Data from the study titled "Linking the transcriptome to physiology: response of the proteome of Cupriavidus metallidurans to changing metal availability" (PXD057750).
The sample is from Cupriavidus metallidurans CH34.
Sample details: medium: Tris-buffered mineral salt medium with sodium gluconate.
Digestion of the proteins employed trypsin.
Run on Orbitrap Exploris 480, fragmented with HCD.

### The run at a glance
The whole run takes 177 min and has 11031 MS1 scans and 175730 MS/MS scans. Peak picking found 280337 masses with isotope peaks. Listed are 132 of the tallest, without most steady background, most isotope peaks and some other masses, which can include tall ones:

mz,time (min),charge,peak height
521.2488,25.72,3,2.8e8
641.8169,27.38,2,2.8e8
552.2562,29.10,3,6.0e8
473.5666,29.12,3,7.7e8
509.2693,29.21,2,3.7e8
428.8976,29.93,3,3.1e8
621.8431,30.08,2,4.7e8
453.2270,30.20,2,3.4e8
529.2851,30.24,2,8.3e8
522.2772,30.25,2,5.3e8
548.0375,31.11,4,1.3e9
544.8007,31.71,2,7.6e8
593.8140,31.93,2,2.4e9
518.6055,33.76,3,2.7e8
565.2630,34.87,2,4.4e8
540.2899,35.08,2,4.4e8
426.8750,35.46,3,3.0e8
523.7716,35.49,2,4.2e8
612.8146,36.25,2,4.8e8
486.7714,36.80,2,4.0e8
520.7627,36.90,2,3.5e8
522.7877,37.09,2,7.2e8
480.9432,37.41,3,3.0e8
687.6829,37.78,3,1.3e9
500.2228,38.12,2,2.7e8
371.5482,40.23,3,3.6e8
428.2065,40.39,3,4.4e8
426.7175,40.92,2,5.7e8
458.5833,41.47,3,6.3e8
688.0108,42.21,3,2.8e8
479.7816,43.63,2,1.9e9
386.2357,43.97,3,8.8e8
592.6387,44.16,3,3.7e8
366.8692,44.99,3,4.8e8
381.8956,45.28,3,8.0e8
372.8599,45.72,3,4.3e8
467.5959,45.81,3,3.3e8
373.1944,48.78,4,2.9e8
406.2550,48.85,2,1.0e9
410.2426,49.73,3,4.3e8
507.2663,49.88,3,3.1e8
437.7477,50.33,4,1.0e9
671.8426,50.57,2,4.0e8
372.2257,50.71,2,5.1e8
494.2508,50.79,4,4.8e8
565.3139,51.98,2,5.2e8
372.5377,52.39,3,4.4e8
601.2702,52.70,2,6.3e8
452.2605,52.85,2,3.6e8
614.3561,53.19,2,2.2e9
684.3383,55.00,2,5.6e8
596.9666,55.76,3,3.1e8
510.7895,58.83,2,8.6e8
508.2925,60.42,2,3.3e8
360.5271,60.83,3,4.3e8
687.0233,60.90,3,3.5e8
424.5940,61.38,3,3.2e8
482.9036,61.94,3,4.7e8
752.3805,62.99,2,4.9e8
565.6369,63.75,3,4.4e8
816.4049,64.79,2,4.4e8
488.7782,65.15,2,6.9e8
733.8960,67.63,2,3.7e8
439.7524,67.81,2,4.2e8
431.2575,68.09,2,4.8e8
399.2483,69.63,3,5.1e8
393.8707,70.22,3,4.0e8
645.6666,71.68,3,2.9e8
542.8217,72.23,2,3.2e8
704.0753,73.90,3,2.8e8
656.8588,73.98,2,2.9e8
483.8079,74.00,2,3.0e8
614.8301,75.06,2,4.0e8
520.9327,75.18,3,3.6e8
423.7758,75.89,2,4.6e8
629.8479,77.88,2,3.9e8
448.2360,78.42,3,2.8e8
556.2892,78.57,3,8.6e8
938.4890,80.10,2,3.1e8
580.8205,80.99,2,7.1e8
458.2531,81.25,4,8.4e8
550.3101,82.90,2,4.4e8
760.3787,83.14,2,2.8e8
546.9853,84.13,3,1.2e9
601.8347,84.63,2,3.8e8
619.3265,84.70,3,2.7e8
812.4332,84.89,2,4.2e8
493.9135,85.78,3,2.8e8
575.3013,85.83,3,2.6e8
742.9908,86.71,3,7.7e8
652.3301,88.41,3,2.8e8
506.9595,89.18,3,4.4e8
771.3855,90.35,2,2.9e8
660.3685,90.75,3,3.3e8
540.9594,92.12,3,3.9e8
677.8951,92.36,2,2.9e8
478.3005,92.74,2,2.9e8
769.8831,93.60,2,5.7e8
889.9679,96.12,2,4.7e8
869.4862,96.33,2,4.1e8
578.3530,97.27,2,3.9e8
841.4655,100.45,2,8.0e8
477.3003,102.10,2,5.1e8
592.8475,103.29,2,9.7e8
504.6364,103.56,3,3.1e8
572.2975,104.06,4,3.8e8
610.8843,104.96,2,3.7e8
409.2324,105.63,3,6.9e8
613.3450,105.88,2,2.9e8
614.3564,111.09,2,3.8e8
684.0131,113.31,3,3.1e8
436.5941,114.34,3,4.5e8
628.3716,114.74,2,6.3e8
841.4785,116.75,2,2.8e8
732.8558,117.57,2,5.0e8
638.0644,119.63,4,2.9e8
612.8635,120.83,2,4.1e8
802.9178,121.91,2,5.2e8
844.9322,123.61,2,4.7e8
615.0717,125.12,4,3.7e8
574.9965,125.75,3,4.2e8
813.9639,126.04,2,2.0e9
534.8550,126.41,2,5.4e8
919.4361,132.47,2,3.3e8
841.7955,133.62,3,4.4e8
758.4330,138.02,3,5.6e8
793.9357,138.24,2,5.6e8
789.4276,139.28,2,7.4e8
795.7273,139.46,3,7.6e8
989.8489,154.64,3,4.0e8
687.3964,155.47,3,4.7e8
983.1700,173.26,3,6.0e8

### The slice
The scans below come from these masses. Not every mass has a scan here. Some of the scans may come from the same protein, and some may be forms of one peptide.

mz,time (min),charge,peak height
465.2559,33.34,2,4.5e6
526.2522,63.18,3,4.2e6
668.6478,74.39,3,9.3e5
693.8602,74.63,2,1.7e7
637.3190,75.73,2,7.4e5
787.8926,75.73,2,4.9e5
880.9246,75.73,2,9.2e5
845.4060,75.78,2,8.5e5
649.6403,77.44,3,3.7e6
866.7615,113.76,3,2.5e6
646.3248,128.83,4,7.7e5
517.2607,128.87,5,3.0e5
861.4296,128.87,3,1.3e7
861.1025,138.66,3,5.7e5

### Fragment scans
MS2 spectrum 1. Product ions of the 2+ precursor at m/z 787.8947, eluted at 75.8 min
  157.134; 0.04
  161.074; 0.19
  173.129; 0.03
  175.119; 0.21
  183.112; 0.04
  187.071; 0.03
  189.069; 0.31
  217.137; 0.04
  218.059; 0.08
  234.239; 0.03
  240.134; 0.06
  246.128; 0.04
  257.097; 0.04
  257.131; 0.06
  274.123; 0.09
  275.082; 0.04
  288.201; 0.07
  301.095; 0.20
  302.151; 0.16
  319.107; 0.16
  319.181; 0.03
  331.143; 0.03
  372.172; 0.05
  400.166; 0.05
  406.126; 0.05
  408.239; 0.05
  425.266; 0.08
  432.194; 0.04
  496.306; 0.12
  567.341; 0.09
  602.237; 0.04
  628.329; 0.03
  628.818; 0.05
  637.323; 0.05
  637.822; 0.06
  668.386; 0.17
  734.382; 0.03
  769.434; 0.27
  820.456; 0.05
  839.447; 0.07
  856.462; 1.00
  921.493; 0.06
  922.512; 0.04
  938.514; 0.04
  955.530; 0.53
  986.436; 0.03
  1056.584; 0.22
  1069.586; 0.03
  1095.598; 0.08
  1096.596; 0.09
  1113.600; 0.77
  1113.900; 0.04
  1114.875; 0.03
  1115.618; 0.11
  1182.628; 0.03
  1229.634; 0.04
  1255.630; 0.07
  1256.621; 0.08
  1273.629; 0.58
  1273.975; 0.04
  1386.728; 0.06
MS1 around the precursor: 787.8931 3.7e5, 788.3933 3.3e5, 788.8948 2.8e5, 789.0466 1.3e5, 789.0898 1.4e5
Putative peptide: GMIC[Carbamidomethyl]GTVSTTAAHLR (0.99)
Peak annotations: 175.119 [y1+], 288.201 [y2+], 425.266 [y3+], 496.306 [y4+], 567.341 [y5+], 668.386 [y6+], 769.434 [y7+], 856.462 [y8+], 955.530 [y9+], 1056.584 [y10+], 1113.600 [y11+], 1273.629 [y12+], 637.323 [y12++], 1386.728 [y13+], 189.069 [b2+], 302.151 [b3+], 408.239 [y3-NH3+], 839.447 [y8-NH3+], 938.514 [y9-NH3+], 1095.598 [y11-H2O+], 1096.596 [y11-NH3+], 1255.630 [y12-H2O+], 1256.621 [y12-NH3+], 628.818 [y12-NH3++], 602.237 [b6-H2O+], 161.074 [a2+], 218.059 [internal C[Carbamidomethyl]G], 246.128 [internal IC[Carbamidomethyl]-CO], 274.123 [internal IC[Carbamidomethyl]], 301.095 [internal C[Carbamidomethyl]GT-H2O], 319.107 [internal C[Carbamidomethyl]GT], 331.143 [internal IC[Carbamidomethyl]G], 432.194 [internal IC[Carbamidomethyl]GT], 637.822 [y12++ M+1]

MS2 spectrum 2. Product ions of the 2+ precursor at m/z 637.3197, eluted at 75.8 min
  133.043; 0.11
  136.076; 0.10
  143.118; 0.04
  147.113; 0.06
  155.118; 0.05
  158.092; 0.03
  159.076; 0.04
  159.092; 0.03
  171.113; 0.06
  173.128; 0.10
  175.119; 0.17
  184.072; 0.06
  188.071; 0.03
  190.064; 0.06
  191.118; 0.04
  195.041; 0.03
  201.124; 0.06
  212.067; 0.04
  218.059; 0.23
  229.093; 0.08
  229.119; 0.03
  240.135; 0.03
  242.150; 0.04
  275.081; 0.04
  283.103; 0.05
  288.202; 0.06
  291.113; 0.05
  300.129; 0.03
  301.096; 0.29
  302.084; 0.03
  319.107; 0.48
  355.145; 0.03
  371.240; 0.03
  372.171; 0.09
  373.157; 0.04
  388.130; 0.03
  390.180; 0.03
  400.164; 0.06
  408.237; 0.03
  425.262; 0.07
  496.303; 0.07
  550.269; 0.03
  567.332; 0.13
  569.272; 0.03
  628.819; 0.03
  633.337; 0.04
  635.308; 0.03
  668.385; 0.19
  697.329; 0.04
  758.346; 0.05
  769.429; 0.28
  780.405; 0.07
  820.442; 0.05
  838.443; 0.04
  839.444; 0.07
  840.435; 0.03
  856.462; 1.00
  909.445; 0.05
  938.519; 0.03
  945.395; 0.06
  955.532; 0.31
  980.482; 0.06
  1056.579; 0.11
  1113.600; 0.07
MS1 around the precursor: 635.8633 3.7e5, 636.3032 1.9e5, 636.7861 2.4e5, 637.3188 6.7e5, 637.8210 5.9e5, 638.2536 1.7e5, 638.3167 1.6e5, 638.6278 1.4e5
Compared with scan 1, this peptide measures about 301.15 Da lighter. The two peak together, so the shorter may have broken off the longer in the ion source. The peaks in common include scan 1's y4+, y5+, y6+, y7+, y8+, y9+, y10+ and y11+.
Putative peptide: C[Carbamidomethyl]GTVSTTAAHLR (0.99)
Peak annotations: 175.119 [y1+], 288.202 [y2+], 425.262 [y3+], 496.303 [y4+], 567.332 [y5+], 668.385 [y6+], 769.429 [y7+], 856.462 [y8+], 955.532 [y9+], 1056.579 [y10+], 1113.600 [y11+], 218.059 [b2+], 319.107 [b3+], 550.269 [b11++], 158.092 [y1-NH3+], 408.237 [y3-NH3+], 839.444 [y8-NH3+], 301.096 [b3-H2O+], 400.164 [b4-H2O+], 133.043 [a1+], 190.064 [a2+], 291.113 [a3+], 159.076 [internal GT], 173.128 [internal TV-CO], 201.124 [internal TV]

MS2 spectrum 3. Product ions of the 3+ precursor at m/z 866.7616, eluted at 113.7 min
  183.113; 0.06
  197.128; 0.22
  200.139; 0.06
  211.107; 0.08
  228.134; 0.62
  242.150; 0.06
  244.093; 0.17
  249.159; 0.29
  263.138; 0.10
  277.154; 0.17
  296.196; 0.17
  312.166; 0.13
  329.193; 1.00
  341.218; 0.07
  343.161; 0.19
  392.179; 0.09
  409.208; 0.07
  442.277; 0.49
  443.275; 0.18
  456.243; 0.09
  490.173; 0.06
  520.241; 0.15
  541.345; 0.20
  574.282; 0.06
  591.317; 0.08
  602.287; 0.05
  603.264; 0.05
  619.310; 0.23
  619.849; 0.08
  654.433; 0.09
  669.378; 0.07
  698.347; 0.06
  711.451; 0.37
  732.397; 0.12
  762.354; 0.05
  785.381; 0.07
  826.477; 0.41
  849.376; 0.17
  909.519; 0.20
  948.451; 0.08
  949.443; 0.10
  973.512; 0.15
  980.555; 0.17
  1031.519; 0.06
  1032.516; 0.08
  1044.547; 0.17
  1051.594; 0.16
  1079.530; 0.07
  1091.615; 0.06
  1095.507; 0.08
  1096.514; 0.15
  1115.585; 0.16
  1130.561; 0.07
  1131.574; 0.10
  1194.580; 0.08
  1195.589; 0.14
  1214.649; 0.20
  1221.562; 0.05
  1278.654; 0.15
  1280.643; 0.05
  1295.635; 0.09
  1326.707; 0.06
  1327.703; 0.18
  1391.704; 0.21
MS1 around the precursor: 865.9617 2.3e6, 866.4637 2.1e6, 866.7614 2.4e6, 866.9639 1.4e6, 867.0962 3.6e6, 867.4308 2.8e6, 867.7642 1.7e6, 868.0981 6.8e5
Putative peptide: YIDQVIGGTNC[Carbamidomethyl]VYAAM[Oxidation]N[Deamidated]GLVLPGR (0.99)
Peak annotations: 329.193 [y3+], 442.277 [y4+], 541.345 [y5+], 654.433 [y6+], 711.451 [y7+], 826.477 [y8+], 973.512 [y9+], 1044.547 [y10+], 1115.585 [y11+], 1278.654 [y12+], 277.154 [b2+], 392.179 [b3+], 520.241 [b4+], 619.310 [b5+], 732.397 [b6+], 1221.562 [b11+], 312.166 [y3-NH3+], 909.519 [y9-CH4SO+], 980.555 [y10-CH4SO+], 1051.594 [y11-CH4SO+], 1214.649 [y12-CH4SO+], 1031.519 [y20-NH3++], 602.287 [b5-NH3+], 249.159 [a2+], 591.317 [a5+], 200.139 [internal QV-CO], 228.134 [internal QV], 244.093 [internal DQ], 263.138 [internal VY], 341.218 [internal QVI], 343.161 [internal DQV], 456.243 [internal IDQV]

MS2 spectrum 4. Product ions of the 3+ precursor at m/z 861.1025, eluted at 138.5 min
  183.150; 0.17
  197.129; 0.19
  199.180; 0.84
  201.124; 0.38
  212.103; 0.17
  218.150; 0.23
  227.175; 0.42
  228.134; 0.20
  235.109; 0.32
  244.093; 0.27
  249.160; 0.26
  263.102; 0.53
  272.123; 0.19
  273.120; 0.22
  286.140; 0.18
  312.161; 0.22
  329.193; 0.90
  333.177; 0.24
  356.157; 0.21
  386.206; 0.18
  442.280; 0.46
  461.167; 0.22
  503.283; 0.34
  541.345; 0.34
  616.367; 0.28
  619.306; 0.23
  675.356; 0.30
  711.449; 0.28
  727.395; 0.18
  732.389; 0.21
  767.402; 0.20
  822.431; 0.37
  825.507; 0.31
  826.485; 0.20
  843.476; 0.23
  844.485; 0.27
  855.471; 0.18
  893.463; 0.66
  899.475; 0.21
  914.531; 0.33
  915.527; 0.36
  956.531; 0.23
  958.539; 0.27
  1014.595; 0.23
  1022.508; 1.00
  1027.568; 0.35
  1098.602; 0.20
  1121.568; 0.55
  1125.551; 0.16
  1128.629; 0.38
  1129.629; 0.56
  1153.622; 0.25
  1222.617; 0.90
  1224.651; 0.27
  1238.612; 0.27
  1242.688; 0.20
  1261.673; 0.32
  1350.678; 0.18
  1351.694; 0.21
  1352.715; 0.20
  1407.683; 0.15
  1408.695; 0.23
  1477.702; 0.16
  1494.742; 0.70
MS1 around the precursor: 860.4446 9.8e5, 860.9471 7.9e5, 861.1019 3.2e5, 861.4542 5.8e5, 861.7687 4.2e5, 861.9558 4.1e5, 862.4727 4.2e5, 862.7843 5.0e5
Compared with scan 3, this peptide measures about 16.98 Da lighter. Recurring here: that scan's b5+, b6+, y3+, y4+, y5+ and y7+. Moved by the same mass: that scan's y9+ to 956.531, y10+ to 1027.568, y11+ to 1098.602, y12+ to 1261.673.
Putative peptide: YIDQVIGGTNC[Carbamidomethyl]VYAAMNGLVLPGR (0.90)
Peak annotations: 329.193 [y3+], 442.280 [y4+], 541.345 [y5+], 711.449 [y7+], 956.531 [y9+], 1027.568 [y10+], 1098.602 [y11+], 1261.673 [y12+], 619.306 [b5+], 732.389 [b6+], 312.161 [y3-NH3+], 249.160 [a2+], 228.134 [internal IGG], 273.120 [internal GTN]
Looks chimeric with: FDESIDVAVQLGIDAK (2+), giving 218.150 [y2+], 263.102 [b2+], 333.177 [y3+], 503.283 [y5+], 616.367 [y6+], 914.531 [y9+], 1128.629 [y11+]

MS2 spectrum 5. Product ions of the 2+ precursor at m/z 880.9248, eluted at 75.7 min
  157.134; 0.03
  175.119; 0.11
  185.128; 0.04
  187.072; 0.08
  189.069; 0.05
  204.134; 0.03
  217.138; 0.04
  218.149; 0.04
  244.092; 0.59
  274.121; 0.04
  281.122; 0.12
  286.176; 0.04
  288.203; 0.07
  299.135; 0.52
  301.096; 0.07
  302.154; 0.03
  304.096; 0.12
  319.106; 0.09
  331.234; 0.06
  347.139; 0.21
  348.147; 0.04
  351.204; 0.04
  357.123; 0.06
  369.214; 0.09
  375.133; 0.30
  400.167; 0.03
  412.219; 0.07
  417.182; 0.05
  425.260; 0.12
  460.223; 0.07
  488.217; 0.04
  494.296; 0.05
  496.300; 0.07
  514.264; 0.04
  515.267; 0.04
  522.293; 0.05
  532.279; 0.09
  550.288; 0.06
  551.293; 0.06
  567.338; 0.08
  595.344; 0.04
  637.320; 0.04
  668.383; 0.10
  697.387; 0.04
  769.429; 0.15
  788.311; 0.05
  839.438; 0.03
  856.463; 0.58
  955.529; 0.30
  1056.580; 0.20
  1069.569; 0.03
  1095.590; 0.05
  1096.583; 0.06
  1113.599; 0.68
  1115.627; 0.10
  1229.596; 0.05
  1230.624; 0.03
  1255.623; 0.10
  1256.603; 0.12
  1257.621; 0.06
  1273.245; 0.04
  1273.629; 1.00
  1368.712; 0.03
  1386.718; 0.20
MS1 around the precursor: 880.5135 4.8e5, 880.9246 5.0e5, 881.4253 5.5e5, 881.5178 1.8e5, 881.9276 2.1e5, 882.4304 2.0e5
Compared with scan 1, this peptide measures about 186.06 Da heavier. The two peak together, so the shorter may have broken off the longer in the ion source. Shared peaks include scan 1's y7+, y8+, y9+, y10+, y11+, y12+, y12++ and y13+. Shifted by that mass: scan 1's b2+ to 375.133 (b4+ here), b3+ to 488.217 (b5+ here).
Putative peptide: ADGMIC[Carbamidomethyl]GTVSTTAAHLR (0.99)
Peak annotations: 175.119 [y1+], 288.203 [y2+], 425.260 [y3+], 496.300 [y4+], 567.338 [y5+], 668.383 [y6+], 769.429 [y7+], 856.463 [y8+], 955.529 [y9+], 1056.580 [y10+], 1113.599 [y11+], 1273.629 [y12+], 637.320 [y12++], 1386.718 [y13+], 187.072 [b2+], 244.092 [b3+], 375.133 [b4+], 488.217 [b5+], 839.438 [y8-NH3+], 1095.590 [y11-H2O+], 1096.583 [y11-NH3+], 1255.623 [y12-H2O+], 1256.603 [y12-NH3+], 1368.712 [y13-H2O+], 357.123 [b4-H2O+], 788.311 [b8-H2O+], 347.139 [a4+], 460.223 [a5+], 189.069 [internal GM], 274.121 [internal IC[Carbamidomethyl]], 301.096 [internal C[Carbamidomethyl]GT-H2O], 302.154 [internal GMI], 304.096 [internal DGM], 319.106 [internal C[Carbamidomethyl]GT], 417.182 [internal DGMI]

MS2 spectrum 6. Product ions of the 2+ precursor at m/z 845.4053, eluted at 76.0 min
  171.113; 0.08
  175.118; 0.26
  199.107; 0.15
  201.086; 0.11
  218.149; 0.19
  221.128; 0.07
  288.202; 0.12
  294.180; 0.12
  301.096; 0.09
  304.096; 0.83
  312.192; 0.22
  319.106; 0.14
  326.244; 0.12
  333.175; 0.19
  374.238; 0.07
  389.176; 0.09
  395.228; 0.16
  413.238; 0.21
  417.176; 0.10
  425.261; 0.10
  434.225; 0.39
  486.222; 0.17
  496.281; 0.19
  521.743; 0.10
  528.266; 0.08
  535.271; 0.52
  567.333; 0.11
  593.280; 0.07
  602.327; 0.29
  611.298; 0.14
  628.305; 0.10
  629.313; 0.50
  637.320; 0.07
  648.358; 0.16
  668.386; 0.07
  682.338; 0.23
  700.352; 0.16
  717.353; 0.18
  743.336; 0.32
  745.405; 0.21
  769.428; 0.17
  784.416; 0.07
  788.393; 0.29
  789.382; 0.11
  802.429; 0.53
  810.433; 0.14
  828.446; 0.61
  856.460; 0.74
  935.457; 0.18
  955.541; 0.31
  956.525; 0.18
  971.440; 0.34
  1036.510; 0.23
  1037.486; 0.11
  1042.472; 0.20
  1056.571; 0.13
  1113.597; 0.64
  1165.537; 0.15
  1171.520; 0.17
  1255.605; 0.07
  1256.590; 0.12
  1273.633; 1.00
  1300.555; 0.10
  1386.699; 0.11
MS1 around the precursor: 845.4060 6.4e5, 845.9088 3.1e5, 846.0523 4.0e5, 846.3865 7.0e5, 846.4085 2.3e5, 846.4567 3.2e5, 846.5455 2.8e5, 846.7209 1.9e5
Against scan 5, this peptide measures about 71.04 Da lighter. Recurring here: that scan's y7+, y8+, y9+, y10+, y11+, y12+, y12++ and y13+. Shifted by that mass: scan 5's b4+ to 304.096 (b3+ here), b5+ to 417.176 (b4+ here).
Putative peptide: DGMIC[Carbamidomethyl]GTVSTTAAHLR (0.99)
Peak annotations: 175.118 [y1+], 288.202 [y2+], 425.261 [y3+], 567.333 [y5+], 668.386 [y6+], 769.428 [y7+], 856.460 [y8+], 955.541 [y9+], 1056.571 [y10+], 1113.597 [y11+], 1273.633 [y12+], 637.320 [y12++], 1386.699 [y13+], 304.096 [b3+], 417.176 [b4+], 1255.605 [y12-H2O+], 1256.590 [y12-NH3+], 628.305 [y12-H2O++], 301.096 [internal C[Carbamidomethyl]GT-H2O], 319.106 [internal C[Carbamidomethyl]GT]

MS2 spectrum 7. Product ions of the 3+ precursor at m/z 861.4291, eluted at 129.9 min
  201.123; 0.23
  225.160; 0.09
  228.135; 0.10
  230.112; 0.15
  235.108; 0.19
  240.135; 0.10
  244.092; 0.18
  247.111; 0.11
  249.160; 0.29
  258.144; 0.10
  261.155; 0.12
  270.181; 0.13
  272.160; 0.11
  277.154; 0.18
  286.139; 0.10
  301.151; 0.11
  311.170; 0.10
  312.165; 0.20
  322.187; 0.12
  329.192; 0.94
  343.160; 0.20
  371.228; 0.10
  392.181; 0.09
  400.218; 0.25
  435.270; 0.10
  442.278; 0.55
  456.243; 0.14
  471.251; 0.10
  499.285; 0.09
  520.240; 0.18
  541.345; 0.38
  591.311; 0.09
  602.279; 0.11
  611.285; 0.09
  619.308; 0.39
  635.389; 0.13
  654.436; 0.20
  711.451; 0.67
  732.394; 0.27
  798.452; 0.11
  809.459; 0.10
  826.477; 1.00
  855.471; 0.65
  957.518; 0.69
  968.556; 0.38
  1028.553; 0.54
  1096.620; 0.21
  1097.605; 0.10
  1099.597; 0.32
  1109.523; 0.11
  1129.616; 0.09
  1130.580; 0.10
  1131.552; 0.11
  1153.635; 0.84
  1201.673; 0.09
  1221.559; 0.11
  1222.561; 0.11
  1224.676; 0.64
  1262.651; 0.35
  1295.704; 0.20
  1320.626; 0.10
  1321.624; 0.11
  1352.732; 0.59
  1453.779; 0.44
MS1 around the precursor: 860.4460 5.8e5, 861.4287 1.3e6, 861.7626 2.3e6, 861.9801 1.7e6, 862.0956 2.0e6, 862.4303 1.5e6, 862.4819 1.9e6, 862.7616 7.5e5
Relative to scan 4, the neutral mass is about 0.98 Da heavier. Shared peaks include that scan's b5+, b6+, y3+, y4+, y5+ and y7+. Shifted by that mass: that scan's y9+ to 957.518, y10+ to 1028.553, y11+ to 1099.597, y12+ to 1262.651.
Putative peptide: YIDQVIGGTNC[Carbamidomethyl]VYAAMN[Deamidated]GLVLPGR (0.99)
Peak annotations: 329.192 [y3+], 442.278 [y4+], 541.345 [y5+], 711.451 [y7+], 826.477 [y8+], 957.518 [y9+], 1028.553 [y10+], 1099.597 [y11+], 1262.651 [y12+], 277.154 [b2+], 392.181 [b3+], 520.240 [b4+], 619.308 [b5+], 732.394 [b6+], 1221.559 [b11+], 1320.626 [b12+], 312.165 [y3-NH3+], 809.459 [y8-NH3+], 602.279 [b5-NH3+], 249.160 [a2+], 591.311 [a5+], 228.135 [internal QV], 235.108 [internal YA], 244.092 [internal DQ], 270.181 [internal VIG], 286.139 [internal N[Deamidated]GL], 343.160 [internal DQV], 456.243 [internal IDQV], 1222.561 [b11+ M+1], 1321.624 [b12+ M+1]

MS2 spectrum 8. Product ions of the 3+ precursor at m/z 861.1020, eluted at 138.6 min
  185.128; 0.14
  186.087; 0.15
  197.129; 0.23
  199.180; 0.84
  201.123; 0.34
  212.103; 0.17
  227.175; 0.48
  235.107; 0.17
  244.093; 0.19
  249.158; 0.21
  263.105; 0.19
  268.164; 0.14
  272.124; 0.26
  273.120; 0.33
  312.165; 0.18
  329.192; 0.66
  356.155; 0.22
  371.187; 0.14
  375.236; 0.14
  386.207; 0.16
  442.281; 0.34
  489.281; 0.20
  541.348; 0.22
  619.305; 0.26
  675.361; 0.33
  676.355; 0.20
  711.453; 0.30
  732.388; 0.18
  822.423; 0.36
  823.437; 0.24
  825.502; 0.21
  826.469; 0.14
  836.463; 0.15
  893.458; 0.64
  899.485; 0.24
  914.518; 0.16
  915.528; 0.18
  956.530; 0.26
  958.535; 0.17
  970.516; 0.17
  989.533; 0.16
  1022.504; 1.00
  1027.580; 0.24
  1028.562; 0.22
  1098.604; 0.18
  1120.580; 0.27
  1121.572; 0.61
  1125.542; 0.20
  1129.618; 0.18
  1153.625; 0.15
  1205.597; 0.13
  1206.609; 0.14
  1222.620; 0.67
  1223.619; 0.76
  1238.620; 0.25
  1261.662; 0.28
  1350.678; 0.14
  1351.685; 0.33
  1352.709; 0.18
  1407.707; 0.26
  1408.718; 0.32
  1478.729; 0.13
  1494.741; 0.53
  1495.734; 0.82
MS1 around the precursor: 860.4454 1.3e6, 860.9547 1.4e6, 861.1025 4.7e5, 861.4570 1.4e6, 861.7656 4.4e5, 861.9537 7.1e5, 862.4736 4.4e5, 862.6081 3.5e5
The same precursor as scan 4 and at about the same time. Recurring here: that scan's y3+, y4+, y5+, y7+, y9+, y10+, y11+ and y12+.
Putative peptide: YIDQVIGGTNC[Carbamidomethyl]VYAAMNGLVLPGR (0.90)
Peak annotations: 329.192 [y3+], 442.281 [y4+], 541.348 [y5+], 711.453 [y7+], 825.502 [y8+], 956.530 [y9+], 1027.580 [y10+], 1098.604 [y11+], 1261.662 [y12+], 619.305 [b5+], 732.388 [b6+], 312.165 [y3-NH3+], 249.158 [a2+]

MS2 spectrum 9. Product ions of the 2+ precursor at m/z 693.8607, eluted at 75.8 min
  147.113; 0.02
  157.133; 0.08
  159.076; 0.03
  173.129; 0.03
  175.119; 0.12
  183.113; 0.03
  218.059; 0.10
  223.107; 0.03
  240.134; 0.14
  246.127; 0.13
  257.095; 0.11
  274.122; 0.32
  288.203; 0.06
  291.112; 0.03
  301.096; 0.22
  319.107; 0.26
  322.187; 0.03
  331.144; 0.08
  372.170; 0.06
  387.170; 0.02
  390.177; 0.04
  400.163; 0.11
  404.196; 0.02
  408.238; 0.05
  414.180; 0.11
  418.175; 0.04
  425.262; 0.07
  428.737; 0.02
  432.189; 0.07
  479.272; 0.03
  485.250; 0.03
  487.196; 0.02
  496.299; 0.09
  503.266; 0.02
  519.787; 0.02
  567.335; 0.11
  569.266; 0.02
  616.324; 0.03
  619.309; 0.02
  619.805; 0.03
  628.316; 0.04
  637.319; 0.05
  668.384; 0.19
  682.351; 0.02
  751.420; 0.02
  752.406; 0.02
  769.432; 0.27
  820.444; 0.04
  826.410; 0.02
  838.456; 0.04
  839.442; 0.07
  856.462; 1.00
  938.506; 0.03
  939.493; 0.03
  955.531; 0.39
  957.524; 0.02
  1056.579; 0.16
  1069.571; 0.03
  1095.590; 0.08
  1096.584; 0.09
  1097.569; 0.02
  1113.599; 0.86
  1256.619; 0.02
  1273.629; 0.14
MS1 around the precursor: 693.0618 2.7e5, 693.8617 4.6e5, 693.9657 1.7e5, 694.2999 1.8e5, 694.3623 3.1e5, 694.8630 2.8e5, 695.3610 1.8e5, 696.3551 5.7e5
Against scan 2, the neutral mass is about 113.08 Da heavier. Shared peaks include that scan's y4+, y5+, y6+, y7+, y8+, y9+, y10+ and y11+. Moved by the same mass: scan 2's b2+ to 331.144 (b3+ here), b3+ to 432.189 (b4+ here).
Putative peptide: IC[Carbamidomethyl]GTVSTTAAHLR (0.99)
Peak annotations: 175.119 [y1+], 288.203 [y2+], 425.262 [y3+], 496.299 [y4+], 567.335 [y5+], 668.384 [y6+], 769.432 [y7+], 856.462 [y8+], 428.737 [y8++], 955.531 [y9+], 1056.579 [y10+], 1113.599 [y11+], 1273.629 [y12+], 637.319 [y12++], 274.122 [b2+], 331.144 [b3+], 432.189 [b4+], 408.238 [y3-NH3+], 479.272 [y4-NH3+], 751.420 [y7-H2O+], 752.406 [y7-NH3+], 838.456 [y8-H2O+], 839.442 [y8-NH3+], 938.506 [y9-NH3+], 519.787 [y10-H2O++], 1095.590 [y11-H2O+], 1096.584 [y11-NH3+], 628.316 [y12-H2O++], 414.180 [b4-H2O+], 246.127 [a2+], 404.196 [a4+], 159.076 [internal GT], 218.059 [internal C[Carbamidomethyl]G], 301.096 [internal C[Carbamidomethyl]GT-H2O], 319.107 [internal C[Carbamidomethyl]GT], 322.187 [internal AHL], 418.175 [internal C[Carbamidomethyl]GTV]

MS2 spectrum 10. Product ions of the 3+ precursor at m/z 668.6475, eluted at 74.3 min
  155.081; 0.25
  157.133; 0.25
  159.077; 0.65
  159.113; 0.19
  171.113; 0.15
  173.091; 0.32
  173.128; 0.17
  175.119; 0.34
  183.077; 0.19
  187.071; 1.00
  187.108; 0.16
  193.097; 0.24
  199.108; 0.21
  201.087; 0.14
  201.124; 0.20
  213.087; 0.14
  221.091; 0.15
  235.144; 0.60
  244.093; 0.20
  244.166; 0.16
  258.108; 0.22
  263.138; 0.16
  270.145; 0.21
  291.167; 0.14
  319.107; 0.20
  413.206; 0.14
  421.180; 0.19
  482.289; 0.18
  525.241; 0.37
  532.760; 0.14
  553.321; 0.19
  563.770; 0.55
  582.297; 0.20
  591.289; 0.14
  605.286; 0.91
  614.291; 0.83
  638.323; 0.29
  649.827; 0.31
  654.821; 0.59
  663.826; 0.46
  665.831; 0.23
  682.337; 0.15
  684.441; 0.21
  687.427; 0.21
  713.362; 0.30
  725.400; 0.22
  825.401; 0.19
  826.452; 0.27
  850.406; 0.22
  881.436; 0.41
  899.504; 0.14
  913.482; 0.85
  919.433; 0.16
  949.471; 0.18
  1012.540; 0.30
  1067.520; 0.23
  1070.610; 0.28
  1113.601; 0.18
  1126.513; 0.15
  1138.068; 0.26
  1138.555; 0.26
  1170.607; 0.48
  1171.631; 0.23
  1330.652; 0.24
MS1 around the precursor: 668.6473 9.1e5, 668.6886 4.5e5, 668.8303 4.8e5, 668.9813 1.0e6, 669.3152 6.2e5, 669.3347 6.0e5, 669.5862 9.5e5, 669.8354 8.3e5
Putative peptide: GEADGMIC[Carbamidomethyl]GTVSTTAAH[Carbamidomethyl]LR (0.75)
Peak annotations: 175.119 [y1+], 482.289 [y3+], 553.321 [y4+], 725.400 [y6+], 826.452 [y7+], 913.482 [y8+], 1012.540 [y9+], 1113.601 [y10+], 1170.607 [y11+], 1330.652 [y12+], 665.831 [y12++], 187.071 [b2+], 258.108 [b3+], 713.362 [y13-H2O++], 159.077 [a2+], 244.093 [internal ADG], 319.107 [internal C[Carbamidomethyl]GT]

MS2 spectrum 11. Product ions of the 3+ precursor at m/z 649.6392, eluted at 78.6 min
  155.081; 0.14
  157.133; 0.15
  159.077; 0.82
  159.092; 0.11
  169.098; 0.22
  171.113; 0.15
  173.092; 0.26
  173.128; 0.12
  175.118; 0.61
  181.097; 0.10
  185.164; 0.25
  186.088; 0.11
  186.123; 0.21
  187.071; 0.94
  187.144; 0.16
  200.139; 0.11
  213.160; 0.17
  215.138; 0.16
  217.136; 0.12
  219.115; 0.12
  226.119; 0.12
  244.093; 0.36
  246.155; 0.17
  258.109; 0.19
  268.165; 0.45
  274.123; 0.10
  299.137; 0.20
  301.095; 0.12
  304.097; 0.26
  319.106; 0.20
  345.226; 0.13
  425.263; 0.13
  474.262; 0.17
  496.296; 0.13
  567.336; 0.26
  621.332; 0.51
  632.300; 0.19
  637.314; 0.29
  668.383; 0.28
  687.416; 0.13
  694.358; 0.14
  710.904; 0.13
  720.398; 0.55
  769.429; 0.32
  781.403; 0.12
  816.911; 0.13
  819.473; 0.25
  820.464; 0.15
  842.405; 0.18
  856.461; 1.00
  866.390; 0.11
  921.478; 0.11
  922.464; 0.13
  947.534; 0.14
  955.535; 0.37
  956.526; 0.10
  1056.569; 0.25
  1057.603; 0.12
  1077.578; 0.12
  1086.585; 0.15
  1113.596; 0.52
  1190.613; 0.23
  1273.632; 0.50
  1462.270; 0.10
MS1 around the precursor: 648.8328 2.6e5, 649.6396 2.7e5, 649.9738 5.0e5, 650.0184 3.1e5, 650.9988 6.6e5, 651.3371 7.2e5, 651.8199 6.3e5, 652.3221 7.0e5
Compared with scan 5, the neutral mass is about 186.06 Da heavier. The peaks in common include scan 5's y6+, y7+, y8+, y9+, y10+, y11+, y12+ and y12++.
Putative peptide: GEADGMIC[Carbamidomethyl]GTVSTTAAHLR (0.99)
Peak annotations: 175.118 [y1+], 425.263 [y3+], 496.296 [y4+], 567.336 [y5+], 668.383 [y6+], 769.429 [y7+], 856.461 [y8+], 955.535 [y9+], 1056.569 [y10+], 1113.596 [y11+], 1273.632 [y12+], 637.314 [y12++], 187.071 [b2+], 258.109 [b3+], 159.077 [a2+], 155.081 [internal TA-H2O], 173.092 [internal TA], 244.093 [internal ADG], 274.123 [internal IC[Carbamidomethyl]], 301.095 [internal C[Carbamidomethyl]GT-H2O], 304.097 [internal DGM], 319.106 [internal C[Carbamidomethyl]GT]

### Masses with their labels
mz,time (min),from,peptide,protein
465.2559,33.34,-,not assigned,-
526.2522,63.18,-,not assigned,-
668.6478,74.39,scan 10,GEADGMIC[Carbamidomethyl]GTVSTTAAH[Carbamidomethyl]LR (uncertain),"maeB1, if the peptide is right"
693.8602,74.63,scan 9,IC[Carbamidomethyl]GTVSTTAAHLR,maeB1
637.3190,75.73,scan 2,C[Carbamidomethyl]GTVSTTAAHLR,maeB1
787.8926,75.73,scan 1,GMIC[Carbamidomethyl]GTVSTTAAHLR,maeB1
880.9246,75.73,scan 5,ADGMIC[Carbamidomethyl]GTVSTTAAHLR,maeB1
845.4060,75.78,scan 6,DGMIC[Carbamidomethyl]GTVSTTAAHLR,maeB1
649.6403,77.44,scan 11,GEADGMIC[Carbamidomethyl]GTVSTTAAHLR,maeB1
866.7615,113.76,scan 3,YIDQVIGGTNC[Carbamidomethyl]VYAAM[Oxidation]N[Deamidated]GLVLPGR,maeB1
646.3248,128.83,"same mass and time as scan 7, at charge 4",YIDQVIGGTNC[Carbamidomethyl]VYAAMN[Deamidated]GLVLPGR,maeB1
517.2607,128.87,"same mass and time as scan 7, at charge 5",YIDQVIGGTNC[Carbamidomethyl]VYAAMN[Deamidated]GLVLPGR,maeB1
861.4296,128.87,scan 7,YIDQVIGGTNC[Carbamidomethyl]VYAAMN[Deamidated]GLVLPGR,maeB1
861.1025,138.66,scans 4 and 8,YIDQVIGGTNC[Carbamidomethyl]VYAAMNGLVLPGR,maeB1

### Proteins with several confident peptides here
- Scans 1, 2, 3, 4, 5, 6, 7, 8, 9 and 11: 7 peptides of Fused malic enzyme oxidoreductase phosphotransacetylase (maeB1, Q1LIV8). These scans cover residues 652-694 of its 861 residues. Scan 10 may belong here too.